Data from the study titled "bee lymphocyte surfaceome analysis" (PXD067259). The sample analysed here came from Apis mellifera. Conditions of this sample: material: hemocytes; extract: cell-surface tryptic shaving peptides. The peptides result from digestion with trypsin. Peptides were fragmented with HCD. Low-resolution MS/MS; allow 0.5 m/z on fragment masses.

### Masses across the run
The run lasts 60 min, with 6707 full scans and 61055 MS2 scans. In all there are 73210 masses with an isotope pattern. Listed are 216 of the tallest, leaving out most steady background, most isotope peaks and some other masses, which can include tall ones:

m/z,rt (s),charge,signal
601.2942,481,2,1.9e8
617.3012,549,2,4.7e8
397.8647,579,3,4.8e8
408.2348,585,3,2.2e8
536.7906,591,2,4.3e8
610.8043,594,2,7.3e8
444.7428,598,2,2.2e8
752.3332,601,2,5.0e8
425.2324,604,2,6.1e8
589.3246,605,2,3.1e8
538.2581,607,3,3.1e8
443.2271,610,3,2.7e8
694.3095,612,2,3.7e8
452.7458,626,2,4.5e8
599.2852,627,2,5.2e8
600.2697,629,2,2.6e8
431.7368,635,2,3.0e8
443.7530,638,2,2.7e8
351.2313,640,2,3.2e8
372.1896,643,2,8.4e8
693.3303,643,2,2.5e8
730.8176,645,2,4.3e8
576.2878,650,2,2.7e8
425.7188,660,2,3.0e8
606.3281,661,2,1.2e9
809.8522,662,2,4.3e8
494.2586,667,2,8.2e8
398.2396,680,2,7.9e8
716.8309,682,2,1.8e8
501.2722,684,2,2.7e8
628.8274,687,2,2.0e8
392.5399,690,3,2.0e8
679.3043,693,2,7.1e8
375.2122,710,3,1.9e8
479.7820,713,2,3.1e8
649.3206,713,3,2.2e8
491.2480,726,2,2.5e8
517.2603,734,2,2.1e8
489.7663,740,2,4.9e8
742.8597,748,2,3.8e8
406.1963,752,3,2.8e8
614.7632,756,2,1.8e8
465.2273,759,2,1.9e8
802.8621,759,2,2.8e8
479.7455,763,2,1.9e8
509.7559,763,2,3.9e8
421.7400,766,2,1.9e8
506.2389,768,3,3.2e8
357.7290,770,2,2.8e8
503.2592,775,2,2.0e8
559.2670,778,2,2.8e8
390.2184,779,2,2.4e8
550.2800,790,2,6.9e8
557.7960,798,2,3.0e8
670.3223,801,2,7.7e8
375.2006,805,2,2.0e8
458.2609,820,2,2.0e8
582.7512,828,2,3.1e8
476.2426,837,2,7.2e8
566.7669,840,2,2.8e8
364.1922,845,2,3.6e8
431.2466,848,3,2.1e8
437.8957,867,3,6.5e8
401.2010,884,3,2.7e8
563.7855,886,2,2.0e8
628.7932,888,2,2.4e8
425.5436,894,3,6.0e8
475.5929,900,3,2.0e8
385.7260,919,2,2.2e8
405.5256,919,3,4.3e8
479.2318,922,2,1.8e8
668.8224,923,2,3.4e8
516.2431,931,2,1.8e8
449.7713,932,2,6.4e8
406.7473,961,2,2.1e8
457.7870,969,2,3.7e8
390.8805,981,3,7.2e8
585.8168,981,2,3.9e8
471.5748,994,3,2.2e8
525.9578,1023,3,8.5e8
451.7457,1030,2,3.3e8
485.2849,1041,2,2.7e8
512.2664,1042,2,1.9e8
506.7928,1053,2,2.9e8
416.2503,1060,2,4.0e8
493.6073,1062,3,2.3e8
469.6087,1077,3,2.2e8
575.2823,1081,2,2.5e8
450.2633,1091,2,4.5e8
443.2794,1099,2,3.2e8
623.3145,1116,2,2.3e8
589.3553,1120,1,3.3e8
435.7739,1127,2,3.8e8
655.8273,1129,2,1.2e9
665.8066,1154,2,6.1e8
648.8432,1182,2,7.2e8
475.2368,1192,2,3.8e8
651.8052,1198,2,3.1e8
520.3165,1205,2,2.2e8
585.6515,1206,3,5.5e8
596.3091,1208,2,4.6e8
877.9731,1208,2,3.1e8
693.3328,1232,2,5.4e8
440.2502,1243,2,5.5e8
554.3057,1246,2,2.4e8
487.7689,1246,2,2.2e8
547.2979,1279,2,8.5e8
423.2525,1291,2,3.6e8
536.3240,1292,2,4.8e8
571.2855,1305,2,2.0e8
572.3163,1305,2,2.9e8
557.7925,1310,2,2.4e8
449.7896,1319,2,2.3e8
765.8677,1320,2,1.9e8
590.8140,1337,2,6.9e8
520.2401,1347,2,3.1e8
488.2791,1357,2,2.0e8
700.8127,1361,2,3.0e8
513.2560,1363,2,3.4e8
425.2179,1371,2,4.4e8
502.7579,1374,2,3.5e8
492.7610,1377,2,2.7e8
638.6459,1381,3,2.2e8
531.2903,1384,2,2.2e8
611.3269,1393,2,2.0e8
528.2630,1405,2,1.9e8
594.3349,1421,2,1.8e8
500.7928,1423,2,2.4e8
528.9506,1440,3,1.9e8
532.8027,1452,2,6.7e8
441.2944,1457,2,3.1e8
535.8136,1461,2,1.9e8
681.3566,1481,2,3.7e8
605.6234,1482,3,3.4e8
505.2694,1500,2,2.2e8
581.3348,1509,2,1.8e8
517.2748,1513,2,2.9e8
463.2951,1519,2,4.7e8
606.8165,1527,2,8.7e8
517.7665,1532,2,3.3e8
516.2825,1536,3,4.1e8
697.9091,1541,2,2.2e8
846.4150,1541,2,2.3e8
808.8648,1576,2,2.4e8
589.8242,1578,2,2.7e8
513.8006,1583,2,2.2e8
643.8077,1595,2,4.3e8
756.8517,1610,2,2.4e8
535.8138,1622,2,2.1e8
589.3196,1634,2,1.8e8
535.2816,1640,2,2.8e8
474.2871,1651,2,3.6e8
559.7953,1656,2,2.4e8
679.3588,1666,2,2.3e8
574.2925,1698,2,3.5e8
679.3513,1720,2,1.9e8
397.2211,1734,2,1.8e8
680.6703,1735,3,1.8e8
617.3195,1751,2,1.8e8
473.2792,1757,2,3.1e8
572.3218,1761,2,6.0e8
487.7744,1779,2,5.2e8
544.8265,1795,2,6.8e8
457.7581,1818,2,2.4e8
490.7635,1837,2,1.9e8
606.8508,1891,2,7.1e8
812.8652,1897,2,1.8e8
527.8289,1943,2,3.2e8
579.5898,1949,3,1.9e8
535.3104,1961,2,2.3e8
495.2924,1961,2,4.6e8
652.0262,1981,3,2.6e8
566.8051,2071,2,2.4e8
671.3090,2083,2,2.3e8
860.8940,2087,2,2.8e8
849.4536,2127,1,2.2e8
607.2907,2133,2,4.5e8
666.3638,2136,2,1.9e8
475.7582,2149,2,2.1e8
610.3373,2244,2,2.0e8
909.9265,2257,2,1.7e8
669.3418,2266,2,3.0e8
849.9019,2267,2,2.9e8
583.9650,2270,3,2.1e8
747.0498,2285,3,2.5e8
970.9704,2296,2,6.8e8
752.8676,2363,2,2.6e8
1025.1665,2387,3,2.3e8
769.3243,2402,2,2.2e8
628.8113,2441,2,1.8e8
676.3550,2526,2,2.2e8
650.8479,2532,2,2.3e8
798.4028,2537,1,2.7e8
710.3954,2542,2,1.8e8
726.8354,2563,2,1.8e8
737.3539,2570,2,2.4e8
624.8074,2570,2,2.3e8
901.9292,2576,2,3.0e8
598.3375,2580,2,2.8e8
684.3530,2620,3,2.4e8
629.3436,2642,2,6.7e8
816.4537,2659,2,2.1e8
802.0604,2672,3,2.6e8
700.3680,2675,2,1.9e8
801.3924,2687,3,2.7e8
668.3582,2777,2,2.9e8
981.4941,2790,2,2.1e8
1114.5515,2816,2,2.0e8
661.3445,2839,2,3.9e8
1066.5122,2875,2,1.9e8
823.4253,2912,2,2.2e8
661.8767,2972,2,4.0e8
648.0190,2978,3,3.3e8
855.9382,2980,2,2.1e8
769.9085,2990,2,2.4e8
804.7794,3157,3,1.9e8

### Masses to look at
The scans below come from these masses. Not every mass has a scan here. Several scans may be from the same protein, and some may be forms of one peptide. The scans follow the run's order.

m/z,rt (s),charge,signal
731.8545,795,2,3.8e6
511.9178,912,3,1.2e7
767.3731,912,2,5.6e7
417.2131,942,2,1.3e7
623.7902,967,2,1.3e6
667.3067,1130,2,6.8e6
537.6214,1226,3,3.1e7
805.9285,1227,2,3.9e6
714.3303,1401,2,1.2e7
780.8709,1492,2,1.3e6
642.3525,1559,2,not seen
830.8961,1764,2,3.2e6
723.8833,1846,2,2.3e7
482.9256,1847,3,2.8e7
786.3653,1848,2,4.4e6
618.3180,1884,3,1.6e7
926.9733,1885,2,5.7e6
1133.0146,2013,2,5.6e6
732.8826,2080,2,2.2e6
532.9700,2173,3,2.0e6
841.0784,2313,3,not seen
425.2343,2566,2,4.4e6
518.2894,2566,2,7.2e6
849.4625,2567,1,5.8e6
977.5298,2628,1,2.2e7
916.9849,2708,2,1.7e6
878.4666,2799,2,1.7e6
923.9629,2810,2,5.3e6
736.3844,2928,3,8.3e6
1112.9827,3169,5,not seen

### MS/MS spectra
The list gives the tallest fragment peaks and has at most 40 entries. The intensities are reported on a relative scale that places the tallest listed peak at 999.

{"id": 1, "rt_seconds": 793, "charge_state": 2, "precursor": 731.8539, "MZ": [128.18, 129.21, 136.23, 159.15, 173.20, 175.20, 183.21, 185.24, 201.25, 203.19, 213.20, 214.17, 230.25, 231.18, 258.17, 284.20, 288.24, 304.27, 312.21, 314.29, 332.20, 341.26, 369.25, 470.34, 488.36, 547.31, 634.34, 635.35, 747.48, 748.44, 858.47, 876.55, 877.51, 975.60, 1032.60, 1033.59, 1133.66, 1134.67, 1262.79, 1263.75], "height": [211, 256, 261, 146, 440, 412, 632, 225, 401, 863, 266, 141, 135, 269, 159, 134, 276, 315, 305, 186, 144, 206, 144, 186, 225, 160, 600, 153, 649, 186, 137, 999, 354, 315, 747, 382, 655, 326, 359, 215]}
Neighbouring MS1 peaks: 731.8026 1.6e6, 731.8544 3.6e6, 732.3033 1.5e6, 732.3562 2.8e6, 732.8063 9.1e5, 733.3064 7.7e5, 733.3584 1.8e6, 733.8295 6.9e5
Peptide: VTETGVELSNEER
Estimated confidence: very high
Assigned peaks: 173.20 [a2]; 175.20 [y1]; 183.21 [b2-H2O]; 201.25 [b2]; 304.27 [y2]; 312.21 [b3-H2O]; 470.34 [b5-H2O]; 488.36 [b5]; 547.31 [y4]; 634.34 [y5]; 635.35 [y5 iso1]; 747.48 [y6]; 748.44 [y6 iso1]; 858.47 [y7-H2O]; 876.55 [y7]; 877.51 [y7 iso1]; 975.60 [y8]; 1032.60 [y9]; 1033.59 [y9 iso1]; 1133.66 [y10]; 1134.67 [y10 iso1]; 1262.79 [y11]; 1263.75 [y11 iso1]

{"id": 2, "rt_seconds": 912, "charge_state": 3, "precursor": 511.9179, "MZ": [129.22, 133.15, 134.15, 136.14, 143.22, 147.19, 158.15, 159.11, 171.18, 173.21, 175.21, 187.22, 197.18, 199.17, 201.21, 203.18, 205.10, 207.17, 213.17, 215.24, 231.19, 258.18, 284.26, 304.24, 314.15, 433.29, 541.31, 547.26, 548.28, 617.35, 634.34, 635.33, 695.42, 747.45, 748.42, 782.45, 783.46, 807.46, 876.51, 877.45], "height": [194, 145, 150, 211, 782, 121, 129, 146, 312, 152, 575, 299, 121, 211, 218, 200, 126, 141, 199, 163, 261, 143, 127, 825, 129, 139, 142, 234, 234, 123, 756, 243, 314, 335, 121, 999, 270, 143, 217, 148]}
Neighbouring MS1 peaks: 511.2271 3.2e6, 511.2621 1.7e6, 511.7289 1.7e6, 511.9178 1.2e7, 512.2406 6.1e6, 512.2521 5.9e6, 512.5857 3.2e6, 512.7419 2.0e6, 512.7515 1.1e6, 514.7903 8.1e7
Against scan 1, this peptide measures about 71.04 Da heavier. Recurring here: that scan's y1, y2, y4, y5, y6 and y7.
Peptide: AVTETGVELSNEER
Estimated confidence: very high
Assigned peaks: 143.22 [a2]; 158.15 [y1-NH3]; 171.18 [b2]; 175.21 [y1]; 304.24 [y2]; 433.29 [y3]; 541.31 [b6-H2O]; 547.26 [y4]; 617.35 [y5-NH3]; 634.34 [y5]; 635.33 [y5 iso1]; 747.45 [y6]; 748.42 [y6 iso1]; 876.51 [y7]; 877.45 [y7 iso1]

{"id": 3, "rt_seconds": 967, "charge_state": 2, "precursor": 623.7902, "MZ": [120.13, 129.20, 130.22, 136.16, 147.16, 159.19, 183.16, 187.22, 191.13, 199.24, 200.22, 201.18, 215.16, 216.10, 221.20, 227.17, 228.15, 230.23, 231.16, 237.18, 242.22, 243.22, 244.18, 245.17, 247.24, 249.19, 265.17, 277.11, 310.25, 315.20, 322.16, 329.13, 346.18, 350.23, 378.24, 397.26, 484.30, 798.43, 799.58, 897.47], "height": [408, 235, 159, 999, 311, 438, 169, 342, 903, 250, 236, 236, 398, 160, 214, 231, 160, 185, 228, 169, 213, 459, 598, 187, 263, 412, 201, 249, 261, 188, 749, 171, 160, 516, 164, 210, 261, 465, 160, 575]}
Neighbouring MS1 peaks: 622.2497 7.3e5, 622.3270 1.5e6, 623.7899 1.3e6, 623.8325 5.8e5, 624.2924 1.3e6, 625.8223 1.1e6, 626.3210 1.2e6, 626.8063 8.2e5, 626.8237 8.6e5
Peptide: YWVAQDSSYK
Estimated confidence: very high
Assigned peaks: 129.20 [y1-H2O]; 147.16 [y1]; 159.19 [imm. W]; 310.25 [y2]; 322.16 [a2]; 350.23 [b2]; 397.26 [y3]; 484.30 [y4]; 798.43 [y7]; 799.58 [y7 iso1]; 897.47 [y8]

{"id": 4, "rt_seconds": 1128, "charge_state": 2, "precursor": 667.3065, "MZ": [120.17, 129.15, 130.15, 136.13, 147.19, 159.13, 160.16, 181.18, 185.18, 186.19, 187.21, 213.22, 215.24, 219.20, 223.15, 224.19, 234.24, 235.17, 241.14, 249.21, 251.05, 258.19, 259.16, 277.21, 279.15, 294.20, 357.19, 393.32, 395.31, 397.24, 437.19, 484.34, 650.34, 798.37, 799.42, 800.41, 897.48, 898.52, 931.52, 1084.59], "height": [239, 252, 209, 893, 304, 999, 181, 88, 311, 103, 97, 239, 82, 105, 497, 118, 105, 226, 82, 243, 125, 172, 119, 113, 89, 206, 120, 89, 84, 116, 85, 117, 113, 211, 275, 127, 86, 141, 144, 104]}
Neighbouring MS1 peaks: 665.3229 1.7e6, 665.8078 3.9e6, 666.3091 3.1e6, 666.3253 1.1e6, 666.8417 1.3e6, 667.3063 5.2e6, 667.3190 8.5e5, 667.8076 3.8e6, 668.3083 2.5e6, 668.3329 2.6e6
Relative to scan 3, the neutral mass is about 87.03 Da heavier. The peaks in common include that scan's y1, y3, y4, y7 and y8. Moved by the same mass: that scan's b2 to 437.19 (b3 here).
Peptide: SYWVAQDSSYK
Estimated confidence: very high
Assigned peaks: 129.15 [y1-H2O]; 136.13 [imm. Y]; 147.19 [y1]; 159.13 [imm. W]; 223.15 [a2]; 251.05 [b2]; 397.24 [y3]; 437.19 [b3]; 484.34 [y4]; 798.37 [y7]; 897.48 [y8]

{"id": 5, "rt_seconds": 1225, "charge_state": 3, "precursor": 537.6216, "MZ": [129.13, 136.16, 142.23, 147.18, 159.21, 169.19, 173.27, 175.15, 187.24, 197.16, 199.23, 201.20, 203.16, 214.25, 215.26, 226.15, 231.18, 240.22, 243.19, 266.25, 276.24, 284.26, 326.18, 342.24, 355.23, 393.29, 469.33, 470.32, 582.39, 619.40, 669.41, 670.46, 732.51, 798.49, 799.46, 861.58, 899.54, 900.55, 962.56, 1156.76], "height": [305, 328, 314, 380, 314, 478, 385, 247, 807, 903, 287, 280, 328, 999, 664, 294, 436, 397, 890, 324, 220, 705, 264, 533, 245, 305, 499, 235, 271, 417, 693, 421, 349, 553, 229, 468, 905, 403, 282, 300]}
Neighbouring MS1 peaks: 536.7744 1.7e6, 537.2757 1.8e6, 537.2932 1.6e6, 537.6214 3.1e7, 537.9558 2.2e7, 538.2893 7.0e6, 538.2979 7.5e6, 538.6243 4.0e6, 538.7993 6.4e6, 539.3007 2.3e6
Peptide: VNQIGTVTESINAHK
Estimated confidence: very high
Assigned peaks: 129.13 [y1-H2O]; 147.18 [y1]; 197.16 [b2-NH3]; 214.25 [b2]; 266.25 [y2-H2O]; 284.26 [y2]; 342.24 [b3]; 355.23 [y3]; 469.33 [y4]; 582.39 [y5]; 669.41 [y6]; 798.49 [y7]; 799.46 [y7 iso1]; 899.54 [y8]; 900.55 [y8 iso1]; 1156.76 [y11]

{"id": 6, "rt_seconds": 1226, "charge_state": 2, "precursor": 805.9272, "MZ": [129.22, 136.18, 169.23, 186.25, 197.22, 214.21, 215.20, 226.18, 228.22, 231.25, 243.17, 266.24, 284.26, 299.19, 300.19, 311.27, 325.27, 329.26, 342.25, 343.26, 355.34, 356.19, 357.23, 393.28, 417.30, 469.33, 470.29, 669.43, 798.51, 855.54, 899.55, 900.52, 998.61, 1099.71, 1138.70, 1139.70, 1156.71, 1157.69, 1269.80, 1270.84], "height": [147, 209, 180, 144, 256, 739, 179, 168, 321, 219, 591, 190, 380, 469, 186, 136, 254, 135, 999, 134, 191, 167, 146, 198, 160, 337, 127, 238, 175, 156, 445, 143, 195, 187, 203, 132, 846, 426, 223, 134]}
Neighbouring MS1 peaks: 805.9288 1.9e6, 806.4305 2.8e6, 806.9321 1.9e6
The same neutral mass as scan 5, at another charge and at about the same time. Shared peaks include scan 5's b3, y2, y3, y4, y6, y7, y8 and y11.
Peptide: VNQIGTVTESINAHK
Estimated confidence: very high
Assigned peaks: 129.22 [y1-H2O]; 186.25 [a2]; 197.22 [b2-NH3]; 214.21 [b2]; 266.24 [y2-H2O]; 284.26 [y2]; 325.27 [b3-NH3]; 342.25 [b3]; 355.34 [y3]; 469.33 [y4]; 470.29 [y4 iso1]; 669.43 [y6]; 798.51 [y7]; 899.55 [y8]; 900.52 [y8 iso1]; 998.61 [y9]; 1099.71 [y10]; 1138.70 [y11-H2O]; 1156.71 [y11]; 1157.69 [y11 iso1]; 1269.80 [y12]; 1270.84 [y12 iso1]

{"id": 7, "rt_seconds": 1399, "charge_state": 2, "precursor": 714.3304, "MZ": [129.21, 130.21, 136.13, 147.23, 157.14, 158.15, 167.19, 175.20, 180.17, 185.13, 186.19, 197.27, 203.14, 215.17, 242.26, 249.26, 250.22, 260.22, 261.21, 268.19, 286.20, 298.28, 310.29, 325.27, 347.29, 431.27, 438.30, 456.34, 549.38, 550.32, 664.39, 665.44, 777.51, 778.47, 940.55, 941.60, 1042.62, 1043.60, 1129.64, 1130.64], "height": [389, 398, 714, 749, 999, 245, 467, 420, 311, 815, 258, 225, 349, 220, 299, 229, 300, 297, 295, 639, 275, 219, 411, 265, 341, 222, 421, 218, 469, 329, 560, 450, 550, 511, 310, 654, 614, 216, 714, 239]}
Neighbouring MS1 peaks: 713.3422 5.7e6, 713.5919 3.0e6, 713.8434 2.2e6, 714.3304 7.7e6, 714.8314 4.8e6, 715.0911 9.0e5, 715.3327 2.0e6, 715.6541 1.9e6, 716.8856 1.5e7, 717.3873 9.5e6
Peptide: SDPSTYLDSDSLK
Estimated confidence: very high
Assigned peaks: 129.21 [y1-H2O]; 136.13 [imm. Y]; 147.23 [y1]; 175.20 [a2]; 185.13 [b2-H2O]; 203.14 [b2]; 242.26 [y2-H2O]; 260.22 [y2]; 347.29 [y3]; 549.38 [y5]; 664.39 [y6]; 777.51 [y7]; 940.55 [y8]

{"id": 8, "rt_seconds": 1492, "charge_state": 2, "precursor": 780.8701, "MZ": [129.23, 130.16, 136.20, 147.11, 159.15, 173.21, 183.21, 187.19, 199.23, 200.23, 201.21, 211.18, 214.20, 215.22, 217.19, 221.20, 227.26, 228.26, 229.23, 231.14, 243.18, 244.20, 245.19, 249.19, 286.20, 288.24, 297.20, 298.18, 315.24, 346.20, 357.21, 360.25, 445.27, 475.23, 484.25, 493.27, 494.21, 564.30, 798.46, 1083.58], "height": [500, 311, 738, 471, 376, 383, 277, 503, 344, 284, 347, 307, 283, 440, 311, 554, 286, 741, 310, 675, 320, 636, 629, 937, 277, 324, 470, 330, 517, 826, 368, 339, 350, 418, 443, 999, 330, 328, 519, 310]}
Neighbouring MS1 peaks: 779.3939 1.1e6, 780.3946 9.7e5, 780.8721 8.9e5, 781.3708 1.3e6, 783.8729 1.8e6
Against scan 4, the neutral mass is about 227.13 Da heavier. The peaks in common include that scan's y1, y4 and y7.
Peptide: LNSYWVAQDSSYK
Estimated confidence: very high
Assigned peaks: 129.23 [y1-H2O]; 136.20 [imm. Y]; 147.11 [y1]; 159.15 [imm. W]; 211.18 [b2-NH3]; 228.26 [b2]; 297.20 [b3-H2O]; 315.24 [b3]; 484.25 [y4]; 798.46 [y7]; 1083.58 [y9]

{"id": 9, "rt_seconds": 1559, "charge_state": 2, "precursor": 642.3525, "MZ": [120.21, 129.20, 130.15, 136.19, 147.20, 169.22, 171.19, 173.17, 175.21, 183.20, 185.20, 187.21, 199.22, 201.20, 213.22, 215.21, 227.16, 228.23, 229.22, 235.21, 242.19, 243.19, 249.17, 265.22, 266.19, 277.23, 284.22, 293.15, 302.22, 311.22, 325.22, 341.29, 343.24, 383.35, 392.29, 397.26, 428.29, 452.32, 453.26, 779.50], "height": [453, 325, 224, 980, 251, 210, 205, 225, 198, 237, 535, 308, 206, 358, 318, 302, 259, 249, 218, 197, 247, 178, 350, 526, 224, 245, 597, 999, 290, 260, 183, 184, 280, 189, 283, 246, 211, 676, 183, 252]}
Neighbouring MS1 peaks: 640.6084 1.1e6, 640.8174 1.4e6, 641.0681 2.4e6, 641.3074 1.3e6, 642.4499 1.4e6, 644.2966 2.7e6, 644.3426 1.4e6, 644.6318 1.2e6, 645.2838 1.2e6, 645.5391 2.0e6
Peptide: YEVILVDPAHK
Estimated confidence: very high
Assigned peaks: 129.20 [y1-H2O]; 147.20 [y1]; 265.22 [a2]; 284.22 [y2]; 293.15 [b2]; 392.29 [b3]; 452.32 [y4]; 453.26 [y4 iso1]; 779.50 [y7]

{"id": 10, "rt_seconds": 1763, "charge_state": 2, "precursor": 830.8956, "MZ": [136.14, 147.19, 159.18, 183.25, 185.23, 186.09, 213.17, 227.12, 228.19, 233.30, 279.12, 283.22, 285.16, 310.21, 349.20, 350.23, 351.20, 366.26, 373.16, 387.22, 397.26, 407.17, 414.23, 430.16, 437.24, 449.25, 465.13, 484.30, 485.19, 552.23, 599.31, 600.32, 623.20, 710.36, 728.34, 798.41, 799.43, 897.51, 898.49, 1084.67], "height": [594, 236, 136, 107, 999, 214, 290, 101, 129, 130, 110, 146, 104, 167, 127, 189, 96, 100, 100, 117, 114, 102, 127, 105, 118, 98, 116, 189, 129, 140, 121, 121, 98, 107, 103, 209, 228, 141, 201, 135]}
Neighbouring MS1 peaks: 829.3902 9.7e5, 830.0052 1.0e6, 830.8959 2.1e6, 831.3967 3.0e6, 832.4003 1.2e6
Against scan 8, this peptide measures about 100.05 Da heavier. Recurring here: that scan's y1 and y4. Moved by the same mass: that scan's y7 to 898.49 (y8 here).
Peptide: VLNSYWVAQ[Deamidated]DSSYK
Estimated confidence: high
Assigned peaks: 136.14 [imm. Y]; 147.19 [y1]; 159.18 [imm. W]; 185.23 [a2]; 213.17 [b2]; 310.21 [y2 or b3-NH3]; 397.26 [y3 or b4-NH3]; 414.23 [b4]; 484.30 [y4]; 599.31 [y5]; 710.36 [y6-H2O]; 728.34 [y6]; 799.43 [y7]; 898.49 [y8]; 1084.67 [y9]

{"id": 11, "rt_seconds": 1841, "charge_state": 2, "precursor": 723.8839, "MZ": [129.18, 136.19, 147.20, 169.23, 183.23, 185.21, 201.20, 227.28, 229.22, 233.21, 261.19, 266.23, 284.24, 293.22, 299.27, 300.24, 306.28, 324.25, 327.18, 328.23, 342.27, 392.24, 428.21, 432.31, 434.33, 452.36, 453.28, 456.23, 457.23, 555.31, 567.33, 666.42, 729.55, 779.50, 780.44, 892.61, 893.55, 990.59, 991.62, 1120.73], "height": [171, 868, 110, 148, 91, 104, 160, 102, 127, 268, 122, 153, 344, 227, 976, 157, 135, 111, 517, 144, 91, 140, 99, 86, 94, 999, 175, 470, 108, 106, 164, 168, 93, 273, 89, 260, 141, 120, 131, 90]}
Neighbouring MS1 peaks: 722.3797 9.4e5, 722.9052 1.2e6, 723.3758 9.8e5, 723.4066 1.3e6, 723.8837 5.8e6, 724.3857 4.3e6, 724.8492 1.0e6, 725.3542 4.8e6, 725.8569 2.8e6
Against scan 9, the neutral mass is about 163.06 Da heavier. The peaks in common include scan 9's y1, y2, y4 and y7. Shifted by that mass: that scan's b2 to 456.23 (b3 here), b3 to 555.31 (b4 here).
Peptide: YYEVILVDPAHK
Estimated confidence: very high
Assigned peaks: 129.18 [y1-H2O]; 147.20 [y1]; 266.23 [y2-H2O]; 284.24 [y2]; 299.27 [a2]; 327.18 [b2]; 428.21 [a3]; 434.33 [y4-H2O]; 452.36 [y4]; 453.28 [y4 iso1]; 456.23 [b3]; 457.23 [b3 iso1]; 555.31 [b4]; 567.33 [y5]; 666.42 [y6]; 779.50 [y7]; 780.44 [y7 iso1]; 892.61 [y8]; 893.55 [y8 iso1]; 991.62 [y9]; 1120.73 [y10]

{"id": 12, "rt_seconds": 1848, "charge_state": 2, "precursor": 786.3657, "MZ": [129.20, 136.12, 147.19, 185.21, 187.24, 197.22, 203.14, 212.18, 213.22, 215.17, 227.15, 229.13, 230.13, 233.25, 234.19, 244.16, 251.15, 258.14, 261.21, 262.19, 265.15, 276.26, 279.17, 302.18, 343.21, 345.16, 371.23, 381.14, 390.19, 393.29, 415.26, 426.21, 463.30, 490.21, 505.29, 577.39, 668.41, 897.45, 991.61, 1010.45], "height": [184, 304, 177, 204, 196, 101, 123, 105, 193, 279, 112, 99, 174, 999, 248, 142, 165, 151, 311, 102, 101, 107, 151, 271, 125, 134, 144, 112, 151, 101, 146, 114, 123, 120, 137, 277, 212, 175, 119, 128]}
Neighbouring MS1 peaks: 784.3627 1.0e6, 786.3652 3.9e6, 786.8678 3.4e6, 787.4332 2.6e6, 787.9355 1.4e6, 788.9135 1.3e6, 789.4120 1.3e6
Peptide: FISDVINDYDNEK
Estimated confidence: very high
Assigned peaks: 129.20 [y1-H2O]; 136.12 [imm. Y]; 147.19 [y1]; 233.25 [a2]; 261.21 [b2]; 276.26 [y2]; 390.19 [y3]; 463.30 [b4]; 505.29 [y4]; 668.41 [y5]; 897.45 [y7]; 1010.45 [y8]

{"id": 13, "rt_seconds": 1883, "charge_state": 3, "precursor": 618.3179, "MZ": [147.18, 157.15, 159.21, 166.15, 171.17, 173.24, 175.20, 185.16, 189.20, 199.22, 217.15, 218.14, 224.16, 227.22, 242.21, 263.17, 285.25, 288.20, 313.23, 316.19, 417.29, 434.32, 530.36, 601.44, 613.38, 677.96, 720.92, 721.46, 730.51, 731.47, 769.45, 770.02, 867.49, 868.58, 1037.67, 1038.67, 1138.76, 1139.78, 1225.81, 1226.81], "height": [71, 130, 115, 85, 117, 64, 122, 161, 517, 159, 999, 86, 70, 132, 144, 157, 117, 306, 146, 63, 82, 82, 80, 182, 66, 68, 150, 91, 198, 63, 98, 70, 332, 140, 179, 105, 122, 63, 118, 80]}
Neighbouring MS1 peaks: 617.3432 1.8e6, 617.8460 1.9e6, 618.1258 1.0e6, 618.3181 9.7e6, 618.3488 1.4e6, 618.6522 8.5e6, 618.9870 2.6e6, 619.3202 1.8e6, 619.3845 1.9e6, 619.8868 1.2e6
Peptide: SEVPSGASTGIHEALELR
Estimated confidence: very high
Assigned peaks: 157.15 [y1-H2O]; 175.20 [y1]; 189.20 [a2]; 199.22 [b2-H2O]; 217.15 [b2]; 288.20 [y2 or a3]; 316.19 [b3]; 417.29 [y3]; 434.32 [y7 2+]; 530.36 [y4]; 601.44 [y5]; 613.38 [y11 2+]; 720.92 [y14 2+]; 730.51 [y6]; 731.47 [y6 iso1]; 769.45 [y15 2+]; 867.49 [y7]; 868.58 [y7 iso1]; 1037.67 [y9]; 1038.67 [y9 iso1]; 1138.76 [y10]; 1139.78 [y10 iso1]; 1225.81 [y11]; 1226.81 [y11 iso1]

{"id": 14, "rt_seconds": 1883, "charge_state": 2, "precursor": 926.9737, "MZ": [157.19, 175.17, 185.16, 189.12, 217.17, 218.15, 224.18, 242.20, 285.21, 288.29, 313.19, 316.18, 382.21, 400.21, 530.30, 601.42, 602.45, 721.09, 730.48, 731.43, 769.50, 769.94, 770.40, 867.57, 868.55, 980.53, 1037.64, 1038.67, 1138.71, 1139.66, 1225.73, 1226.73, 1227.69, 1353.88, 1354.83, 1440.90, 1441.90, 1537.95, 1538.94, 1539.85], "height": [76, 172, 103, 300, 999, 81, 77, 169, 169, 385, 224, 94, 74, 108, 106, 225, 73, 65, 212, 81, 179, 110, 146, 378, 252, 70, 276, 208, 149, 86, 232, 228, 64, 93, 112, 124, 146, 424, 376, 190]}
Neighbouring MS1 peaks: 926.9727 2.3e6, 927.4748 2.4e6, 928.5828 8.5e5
The same neutral mass as scan 13, at another charge and at about the same time. Recurring here: scan 13's y5, y6, y7, y9, y10, y11, y14 2+ and y15 2+.
Peptide: SEVPSGASTGIHEALELR
Estimated confidence: very high
Assigned peaks: 157.19 [y1-H2O]; 175.17 [y1]; 189.12 [a2]; 217.17 [b2]; 288.29 [y2]; 316.18 [b3]; 400.21 [y3-NH3]; 530.30 [y4]; 601.42 [y5]; 602.45 [y5 iso1]; 721.09 [y14 2+]; 730.48 [y6]; 731.43 [y6 iso1]; 769.50 [y15 2+]; 867.57 [y7]; 868.55 [y7 iso1]; 980.53 [y8]; 1037.64 [y9]; 1038.67 [y9 iso1]; 1138.71 [y10]; 1139.66 [y10 iso1]; 1225.73 [y11]; 1353.88 [y13]; 1440.90 [y14]; 1537.95 [y15]; 1538.94 [y15 iso1]

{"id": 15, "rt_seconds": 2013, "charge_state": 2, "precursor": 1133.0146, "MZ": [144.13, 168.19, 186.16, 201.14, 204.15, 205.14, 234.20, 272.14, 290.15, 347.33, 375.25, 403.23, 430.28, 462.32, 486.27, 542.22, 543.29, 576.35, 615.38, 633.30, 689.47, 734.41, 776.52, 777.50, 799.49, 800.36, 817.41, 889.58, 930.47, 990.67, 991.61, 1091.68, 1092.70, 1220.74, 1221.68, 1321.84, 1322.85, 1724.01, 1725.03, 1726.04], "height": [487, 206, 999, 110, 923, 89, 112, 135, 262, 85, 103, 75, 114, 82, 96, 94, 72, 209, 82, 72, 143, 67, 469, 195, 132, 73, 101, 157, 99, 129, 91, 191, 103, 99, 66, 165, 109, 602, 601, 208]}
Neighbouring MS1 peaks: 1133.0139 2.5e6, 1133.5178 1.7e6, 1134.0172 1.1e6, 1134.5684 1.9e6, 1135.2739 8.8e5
Peptide: no reliable match

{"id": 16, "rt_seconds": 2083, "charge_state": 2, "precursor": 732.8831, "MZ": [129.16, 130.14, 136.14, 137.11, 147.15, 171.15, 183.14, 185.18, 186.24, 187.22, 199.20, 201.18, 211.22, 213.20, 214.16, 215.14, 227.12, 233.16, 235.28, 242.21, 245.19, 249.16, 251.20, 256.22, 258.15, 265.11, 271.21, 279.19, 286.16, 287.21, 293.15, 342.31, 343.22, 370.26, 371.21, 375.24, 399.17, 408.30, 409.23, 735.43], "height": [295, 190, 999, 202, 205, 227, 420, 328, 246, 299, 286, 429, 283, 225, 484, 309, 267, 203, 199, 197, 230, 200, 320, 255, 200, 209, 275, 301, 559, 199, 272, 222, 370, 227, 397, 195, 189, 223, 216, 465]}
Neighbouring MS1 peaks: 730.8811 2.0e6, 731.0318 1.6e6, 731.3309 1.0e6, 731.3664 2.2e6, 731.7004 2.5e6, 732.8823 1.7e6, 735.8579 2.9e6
Peptide: none found

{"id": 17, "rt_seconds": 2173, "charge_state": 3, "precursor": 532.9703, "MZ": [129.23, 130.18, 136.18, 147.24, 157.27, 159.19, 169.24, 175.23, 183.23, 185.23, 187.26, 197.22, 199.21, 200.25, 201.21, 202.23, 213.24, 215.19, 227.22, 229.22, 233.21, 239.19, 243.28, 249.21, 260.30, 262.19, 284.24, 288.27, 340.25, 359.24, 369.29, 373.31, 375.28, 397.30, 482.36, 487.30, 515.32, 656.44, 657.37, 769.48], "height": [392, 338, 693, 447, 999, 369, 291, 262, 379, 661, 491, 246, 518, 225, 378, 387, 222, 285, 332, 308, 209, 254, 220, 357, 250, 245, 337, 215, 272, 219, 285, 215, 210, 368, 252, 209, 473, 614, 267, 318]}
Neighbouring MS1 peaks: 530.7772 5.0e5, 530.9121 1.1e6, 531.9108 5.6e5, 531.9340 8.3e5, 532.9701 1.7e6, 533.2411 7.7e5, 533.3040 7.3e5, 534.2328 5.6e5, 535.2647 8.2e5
Peptide: AISNINNTIGPELIK
Estimated confidence: high
Assigned peaks: 129.23 [y1-H2O]; 147.24 [y1]; 157.27 [a2]; 185.23 [b2]; 187.26 [y3 2+]; 243.28 [y2-NH3]; 260.30 [y2]; 369.29 [b4-NH3]; 373.31 [y3]; 482.36 [b5-NH3]; 656.44 [y6]; 657.37 [y6 iso1]; 769.48 [y7]

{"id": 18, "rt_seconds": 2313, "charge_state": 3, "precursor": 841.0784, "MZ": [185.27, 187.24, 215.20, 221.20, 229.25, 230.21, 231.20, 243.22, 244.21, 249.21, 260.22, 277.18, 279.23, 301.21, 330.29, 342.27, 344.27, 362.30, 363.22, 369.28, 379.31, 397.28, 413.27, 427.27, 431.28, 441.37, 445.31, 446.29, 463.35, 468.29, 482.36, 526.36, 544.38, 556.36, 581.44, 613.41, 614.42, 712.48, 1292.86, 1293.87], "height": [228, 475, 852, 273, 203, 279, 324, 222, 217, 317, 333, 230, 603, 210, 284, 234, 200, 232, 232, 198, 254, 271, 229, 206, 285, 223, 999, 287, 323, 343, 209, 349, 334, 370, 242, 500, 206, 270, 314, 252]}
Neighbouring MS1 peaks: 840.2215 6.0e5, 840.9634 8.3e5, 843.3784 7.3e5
Peptide: LPTGASSFSDAMKMGTEIYHHLK
Estimated confidence: low
Assigned peaks: 185.27 [b4 2+]; 243.22 [y2-NH3]; 260.22 [y2]; 369.28 [b4]; 379.31 [y3-H2O]; 397.28 [y3]; 482.36 [b10 2+]

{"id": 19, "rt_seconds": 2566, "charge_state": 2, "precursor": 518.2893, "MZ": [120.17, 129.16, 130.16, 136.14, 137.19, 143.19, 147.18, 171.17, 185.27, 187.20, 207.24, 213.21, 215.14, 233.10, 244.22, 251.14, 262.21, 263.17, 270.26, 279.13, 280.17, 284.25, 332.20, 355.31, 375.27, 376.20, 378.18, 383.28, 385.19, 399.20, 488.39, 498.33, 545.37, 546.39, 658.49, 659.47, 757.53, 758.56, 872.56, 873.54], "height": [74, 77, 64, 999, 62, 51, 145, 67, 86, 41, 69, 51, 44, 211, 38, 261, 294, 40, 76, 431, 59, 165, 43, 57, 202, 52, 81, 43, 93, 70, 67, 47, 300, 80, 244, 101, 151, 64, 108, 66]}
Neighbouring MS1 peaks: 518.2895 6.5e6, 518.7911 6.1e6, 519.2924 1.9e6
Peptide: YDVLGLLDK
Estimated confidence: very high
Assigned peaks: 129.16 [y1-H2O]; 147.18 [y1]; 244.22 [y2-H2O]; 251.14 [a2]; 262.21 [y2]; 279.13 [b2]; 375.27 [y3]; 376.20 [y3 iso1]; 378.18 [b3]; 488.39 [y4]; 545.37 [y5]; 546.39 [y5 iso1]; 658.49 [y6]; 659.47 [y6 iso1]; 757.53 [y7]; 758.56 [y7 iso1]; 872.56 [y8]; 873.54 [y8 iso1]

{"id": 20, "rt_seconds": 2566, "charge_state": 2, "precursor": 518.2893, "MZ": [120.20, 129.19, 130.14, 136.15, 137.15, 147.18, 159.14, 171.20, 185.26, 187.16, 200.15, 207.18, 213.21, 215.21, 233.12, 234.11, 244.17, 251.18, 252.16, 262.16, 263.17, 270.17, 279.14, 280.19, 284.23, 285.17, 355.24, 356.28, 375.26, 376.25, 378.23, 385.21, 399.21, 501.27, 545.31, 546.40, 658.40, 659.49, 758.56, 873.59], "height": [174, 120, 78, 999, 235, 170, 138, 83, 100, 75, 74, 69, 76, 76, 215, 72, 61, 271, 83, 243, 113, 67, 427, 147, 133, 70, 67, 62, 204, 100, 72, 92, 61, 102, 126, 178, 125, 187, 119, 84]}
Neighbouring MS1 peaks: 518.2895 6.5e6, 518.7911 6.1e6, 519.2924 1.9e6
Same precursor as scan 19 and at about the same time. Recurring here: scan 19's b2, b3, y1, y2, y3, y5 and y6.
Peptide: YDVLGLLDK
Estimated confidence: very high
Assigned peaks: 129.19 [y1-H2O]; 147.18 [y1]; 244.17 [y2-H2O]; 251.18 [a2]; 262.16 [y2]; 279.14 [b2]; 375.26 [y3]; 378.23 [b3]; 545.31 [y5]; 658.40 [y6]

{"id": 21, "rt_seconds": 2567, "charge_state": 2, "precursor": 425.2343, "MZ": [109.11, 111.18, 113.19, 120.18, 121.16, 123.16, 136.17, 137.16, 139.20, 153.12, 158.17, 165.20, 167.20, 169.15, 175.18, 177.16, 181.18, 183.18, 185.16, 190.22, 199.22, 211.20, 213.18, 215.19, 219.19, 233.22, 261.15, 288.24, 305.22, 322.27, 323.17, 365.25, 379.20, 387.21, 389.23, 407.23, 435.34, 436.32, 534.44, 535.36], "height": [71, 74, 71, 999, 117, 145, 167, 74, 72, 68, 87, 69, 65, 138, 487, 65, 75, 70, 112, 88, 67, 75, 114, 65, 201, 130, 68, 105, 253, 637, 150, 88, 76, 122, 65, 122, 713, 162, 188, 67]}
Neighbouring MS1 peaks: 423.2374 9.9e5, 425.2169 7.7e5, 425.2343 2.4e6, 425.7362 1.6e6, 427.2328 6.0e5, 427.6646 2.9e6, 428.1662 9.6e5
Peptide: [Gln->pyro-Glu]-QGFVIFR
Estimated confidence: very high
Assigned peaks: 120.18 [imm. F]; 158.17 [y1-NH3]; 169.15 [b2]; 175.18 [y1]; 288.24 [a3]; 305.22 [y2-NH3]; 322.27 [y2]; 435.34 [y3]; 436.32 [y3 iso1]; 534.44 [y4]; 535.36 [y4 iso1]

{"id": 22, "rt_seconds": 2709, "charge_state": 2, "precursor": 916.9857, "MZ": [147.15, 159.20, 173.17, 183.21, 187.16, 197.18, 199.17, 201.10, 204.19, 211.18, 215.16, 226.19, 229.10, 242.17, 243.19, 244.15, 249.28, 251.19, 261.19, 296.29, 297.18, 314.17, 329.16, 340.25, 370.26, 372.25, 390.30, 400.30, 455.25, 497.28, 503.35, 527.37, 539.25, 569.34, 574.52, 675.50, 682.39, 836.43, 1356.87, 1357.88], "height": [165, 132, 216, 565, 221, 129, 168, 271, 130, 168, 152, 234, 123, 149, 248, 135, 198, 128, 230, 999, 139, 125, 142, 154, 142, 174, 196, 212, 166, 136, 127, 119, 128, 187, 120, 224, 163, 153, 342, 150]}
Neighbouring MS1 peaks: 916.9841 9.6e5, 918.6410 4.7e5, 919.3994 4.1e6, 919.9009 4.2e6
Peptide: VTLYPLEDNITAIENK
Estimated confidence: very high
Assigned peaks: 147.15 [y1]; 173.17 [a2]; 183.21 [b2-H2O]; 201.10 [b2]; 243.19 [y2-H2O]; 261.19 [y2]; 296.29 [b3-H2O]; 314.17 [b3]; 372.25 [y3-H2O]; 390.30 [y3]; 503.35 [y4]; 574.52 [y5 or b5]; 675.50 [y6]; 1356.87 [y12]; 1357.88 [y12 iso1]

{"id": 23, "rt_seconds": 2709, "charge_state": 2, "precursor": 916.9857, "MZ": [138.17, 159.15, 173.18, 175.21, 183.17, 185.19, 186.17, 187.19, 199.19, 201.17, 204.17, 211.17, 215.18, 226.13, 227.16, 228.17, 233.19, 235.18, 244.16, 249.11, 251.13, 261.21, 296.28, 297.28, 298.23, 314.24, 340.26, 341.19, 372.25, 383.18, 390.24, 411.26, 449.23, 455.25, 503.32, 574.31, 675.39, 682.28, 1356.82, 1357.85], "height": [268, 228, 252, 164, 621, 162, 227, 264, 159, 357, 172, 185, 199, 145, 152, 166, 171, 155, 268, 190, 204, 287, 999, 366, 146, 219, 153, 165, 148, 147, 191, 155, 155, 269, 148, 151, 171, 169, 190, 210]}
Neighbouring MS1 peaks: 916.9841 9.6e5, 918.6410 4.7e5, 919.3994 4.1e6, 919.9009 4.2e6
Same precursor as scan 22 and at about the same time. Recurring here: scan 22's b2, b3, y2, y3, y4, y6 and y12.
Peptide: VTLYPLEDNITAIENK
Estimated confidence: very high
Assigned peaks: 173.18 [a2]; 183.17 [b2-H2O]; 201.17 [b2]; 244.16 [y2-NH3]; 261.21 [y2]; 296.28 [b3-H2O]; 314.24 [b3]; 372.25 [y3-H2O]; 390.24 [y3]; 449.23 [a4]; 503.32 [y4]; 574.31 [y5 or b5]; 675.39 [y6]; 1356.82 [y12]

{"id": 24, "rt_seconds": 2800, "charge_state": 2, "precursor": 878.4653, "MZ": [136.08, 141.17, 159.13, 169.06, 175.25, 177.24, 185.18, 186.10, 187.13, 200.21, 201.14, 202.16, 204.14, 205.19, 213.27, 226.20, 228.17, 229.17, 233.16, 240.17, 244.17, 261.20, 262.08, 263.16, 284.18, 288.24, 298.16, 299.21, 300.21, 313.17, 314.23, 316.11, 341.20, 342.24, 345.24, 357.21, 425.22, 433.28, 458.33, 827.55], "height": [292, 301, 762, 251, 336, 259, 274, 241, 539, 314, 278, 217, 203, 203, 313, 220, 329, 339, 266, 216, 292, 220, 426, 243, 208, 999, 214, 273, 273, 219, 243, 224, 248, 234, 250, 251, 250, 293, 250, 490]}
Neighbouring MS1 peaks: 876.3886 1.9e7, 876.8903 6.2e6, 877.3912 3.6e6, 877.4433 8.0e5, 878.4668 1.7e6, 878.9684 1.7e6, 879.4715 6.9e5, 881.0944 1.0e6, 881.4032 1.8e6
Peptide: SVLPAGFQEPDVIDIR
Estimated confidence: high
Assigned peaks: 159.13 [a2]; 169.06 [b2-H2O]; 175.25 [y1]; 187.13 [b2]; 288.24 [y2]; 300.21 [b3]; 827.55 [y7]

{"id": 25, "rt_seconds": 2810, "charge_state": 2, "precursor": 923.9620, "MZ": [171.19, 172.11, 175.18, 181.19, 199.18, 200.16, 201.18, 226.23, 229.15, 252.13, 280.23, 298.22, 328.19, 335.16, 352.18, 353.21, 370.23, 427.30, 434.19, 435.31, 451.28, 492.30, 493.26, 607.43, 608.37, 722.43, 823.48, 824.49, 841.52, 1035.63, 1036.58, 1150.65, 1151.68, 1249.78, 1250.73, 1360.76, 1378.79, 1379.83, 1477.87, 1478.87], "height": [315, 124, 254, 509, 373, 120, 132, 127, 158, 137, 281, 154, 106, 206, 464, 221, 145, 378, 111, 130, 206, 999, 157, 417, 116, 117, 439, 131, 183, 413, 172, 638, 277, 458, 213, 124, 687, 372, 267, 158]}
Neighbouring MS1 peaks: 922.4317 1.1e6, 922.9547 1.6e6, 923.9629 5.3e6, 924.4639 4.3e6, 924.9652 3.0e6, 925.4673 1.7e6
Peptide: GNPTVEVDLVTDDGLFR
Estimated confidence: very high
Assigned peaks: 172.11 [b2]; 175.18 [y1]; 252.13 [b3-NH3]; 352.18 [b4-H2O]; 370.23 [b4]; 435.31 [y3]; 451.28 [b5-H2O]; 492.30 [y4]; 493.26 [y4 iso1]; 607.43 [y5]; 608.37 [y5 iso1]; 722.43 [y6]; 823.48 [y7]; 824.49 [y7 iso1]; 1035.63 [y9]; 1036.58 [y9 iso1]; 1150.65 [y10]; 1151.68 [y10 iso1]; 1249.78 [y11]; 1250.73 [y11 iso1]; 1360.76 [y12-H2O]; 1378.79 [y12]; 1379.83 [y12 iso1]; 1477.87 [y13]; 1478.87 [y13 iso1]

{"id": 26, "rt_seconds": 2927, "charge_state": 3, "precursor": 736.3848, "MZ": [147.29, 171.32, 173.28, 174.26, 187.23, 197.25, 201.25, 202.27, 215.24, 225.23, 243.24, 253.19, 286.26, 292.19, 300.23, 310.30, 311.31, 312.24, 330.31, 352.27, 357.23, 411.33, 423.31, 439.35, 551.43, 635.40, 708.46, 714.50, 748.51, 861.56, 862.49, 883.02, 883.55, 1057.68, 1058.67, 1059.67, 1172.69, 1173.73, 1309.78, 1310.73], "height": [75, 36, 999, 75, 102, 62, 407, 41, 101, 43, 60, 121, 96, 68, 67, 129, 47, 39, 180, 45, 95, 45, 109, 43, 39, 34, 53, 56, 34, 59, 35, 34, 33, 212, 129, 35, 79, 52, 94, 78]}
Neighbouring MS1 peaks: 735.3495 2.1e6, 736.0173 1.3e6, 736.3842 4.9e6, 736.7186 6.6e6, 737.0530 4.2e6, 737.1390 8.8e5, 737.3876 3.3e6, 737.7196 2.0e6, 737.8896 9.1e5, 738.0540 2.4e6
Peptide: no reliable match

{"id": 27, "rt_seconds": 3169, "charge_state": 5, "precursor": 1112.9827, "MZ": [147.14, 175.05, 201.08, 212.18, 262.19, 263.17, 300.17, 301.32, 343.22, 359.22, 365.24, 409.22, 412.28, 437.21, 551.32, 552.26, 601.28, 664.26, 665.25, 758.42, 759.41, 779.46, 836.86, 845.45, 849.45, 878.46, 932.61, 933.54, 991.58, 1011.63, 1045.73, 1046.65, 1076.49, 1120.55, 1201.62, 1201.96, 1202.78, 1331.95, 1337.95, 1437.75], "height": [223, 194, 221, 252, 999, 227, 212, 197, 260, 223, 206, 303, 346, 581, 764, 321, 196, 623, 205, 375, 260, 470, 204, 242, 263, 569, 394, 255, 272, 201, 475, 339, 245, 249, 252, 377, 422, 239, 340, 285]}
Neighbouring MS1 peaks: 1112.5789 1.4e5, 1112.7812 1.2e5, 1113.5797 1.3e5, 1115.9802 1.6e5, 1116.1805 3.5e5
Peptide: not identified

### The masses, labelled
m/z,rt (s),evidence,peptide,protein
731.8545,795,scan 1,VTETGVELSNEER,14-3-3 protein zeta (A0A7M7GTZ8)
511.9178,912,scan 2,AVTETGVELSNEER,14-3-3 protein zeta (A0A7M7GTZ8)
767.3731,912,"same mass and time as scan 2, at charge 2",AVTETGVELSNEER,14-3-3 protein zeta (A0A7M7GTZ8)
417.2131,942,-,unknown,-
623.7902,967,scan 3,YWVAQDSSYK,Ribosomal protein L15 (A0A7M7TFK8)
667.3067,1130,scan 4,SYWVAQDSSYK,Ribosomal protein L15 (A0A7M7TFK8)
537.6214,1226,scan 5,VNQIGTVTESINAHK,Enolase (A0A7M7SRI2)
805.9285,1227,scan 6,VNQIGTVTESINAHK,Enolase (A0A7M7SRI2)
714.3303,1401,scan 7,SDPSTYLDSDSLK,Enolase (A0A7M7SRI2)
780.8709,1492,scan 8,LNSYWVAQDSSYK,Ribosomal protein L15 (A0A7M7TFK8)
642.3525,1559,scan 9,YEVILVDPAHK,Ribosomal protein L15 (A0A7M7TFK8)
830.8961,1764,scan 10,VLNSYWVAQ[Deamidated]DSSYK,Ribosomal protein L15 (A0A7M7TFK8)
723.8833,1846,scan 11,YYEVILVDPAHK,Ribosomal protein L15 (A0A7M7TFK8)
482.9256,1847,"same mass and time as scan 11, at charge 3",YYEVILVDPAHK,Ribosomal protein L15 (A0A7M7TFK8)
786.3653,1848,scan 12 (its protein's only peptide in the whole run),FISDVINDYDNEK,Transmembrane protein 161B isoform X1 (A0A7M7LN44) (rests on one peptide)
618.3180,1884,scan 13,SEVPSGASTGIHEALELR,Enolase (A0A7M7SRI2)
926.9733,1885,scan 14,SEVPSGASTGIHEALELR,Enolase (A0A7M7SRI2)
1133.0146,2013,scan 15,unknown,-
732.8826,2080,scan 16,unknown,-
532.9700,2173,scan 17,AISNINNTIGPELIK,Enolase (A0A7M7SRI2)
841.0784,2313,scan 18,LPTGASSFSDAMKMGTEIYHHLK (uncertain),"Enolase (A0A7M7SRI2), if the peptide is right"
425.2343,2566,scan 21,[Gln->pyro-Glu]-QGFVIFR,Ribosomal protein L15 (A0A7M7TFK8)
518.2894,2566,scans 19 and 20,YDVLGLLDK,14-3-3 protein zeta (A0A7M7GTZ8)
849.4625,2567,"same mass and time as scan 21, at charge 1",[Gln->pyro-Glu]-QGFVIFR,Ribosomal protein L15 (A0A7M7TFK8)
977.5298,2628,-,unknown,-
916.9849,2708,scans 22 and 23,VTLYPLEDNITAIENK,Metaxin-1 (A0A7M7MUM3)
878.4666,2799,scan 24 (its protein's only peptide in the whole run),SVLPAGFQEPDVIDIR,Uncharacterized protein LOC727081 isoform X1 (A0A7M7SRN9) (rests on one peptide)
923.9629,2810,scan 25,GNPTVEVDLVTDDGLFR,Enolase (A0A7M7SRI2)
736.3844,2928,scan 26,unknown,-
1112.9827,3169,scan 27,unknown,-

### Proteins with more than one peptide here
- Scans 1, 2, 19 and 20: 3 peptides of 14-3-3 protein zeta (LOC102655329, A0A7M7GTZ8). These scans cover residues 30-43 and 97-105 of its 247 residues.
- Scans 3, 4, 8, 9, 10, 11 and 21: 7 peptides of Ribosomal protein L15 (413137, A0A7M7TFK8). These scans cover residues 57-63 and 115-140 of its 204 residues.
- Scans 5, 6, 7, 13, 14, 17 and 25: 5 peptides of Enolase (LOC552678, A0A7M7SRI2). These scans cover residues 17-51, 66-80, 267-279 and 346-360 of its 435 residues. Scan 18 may belong here too.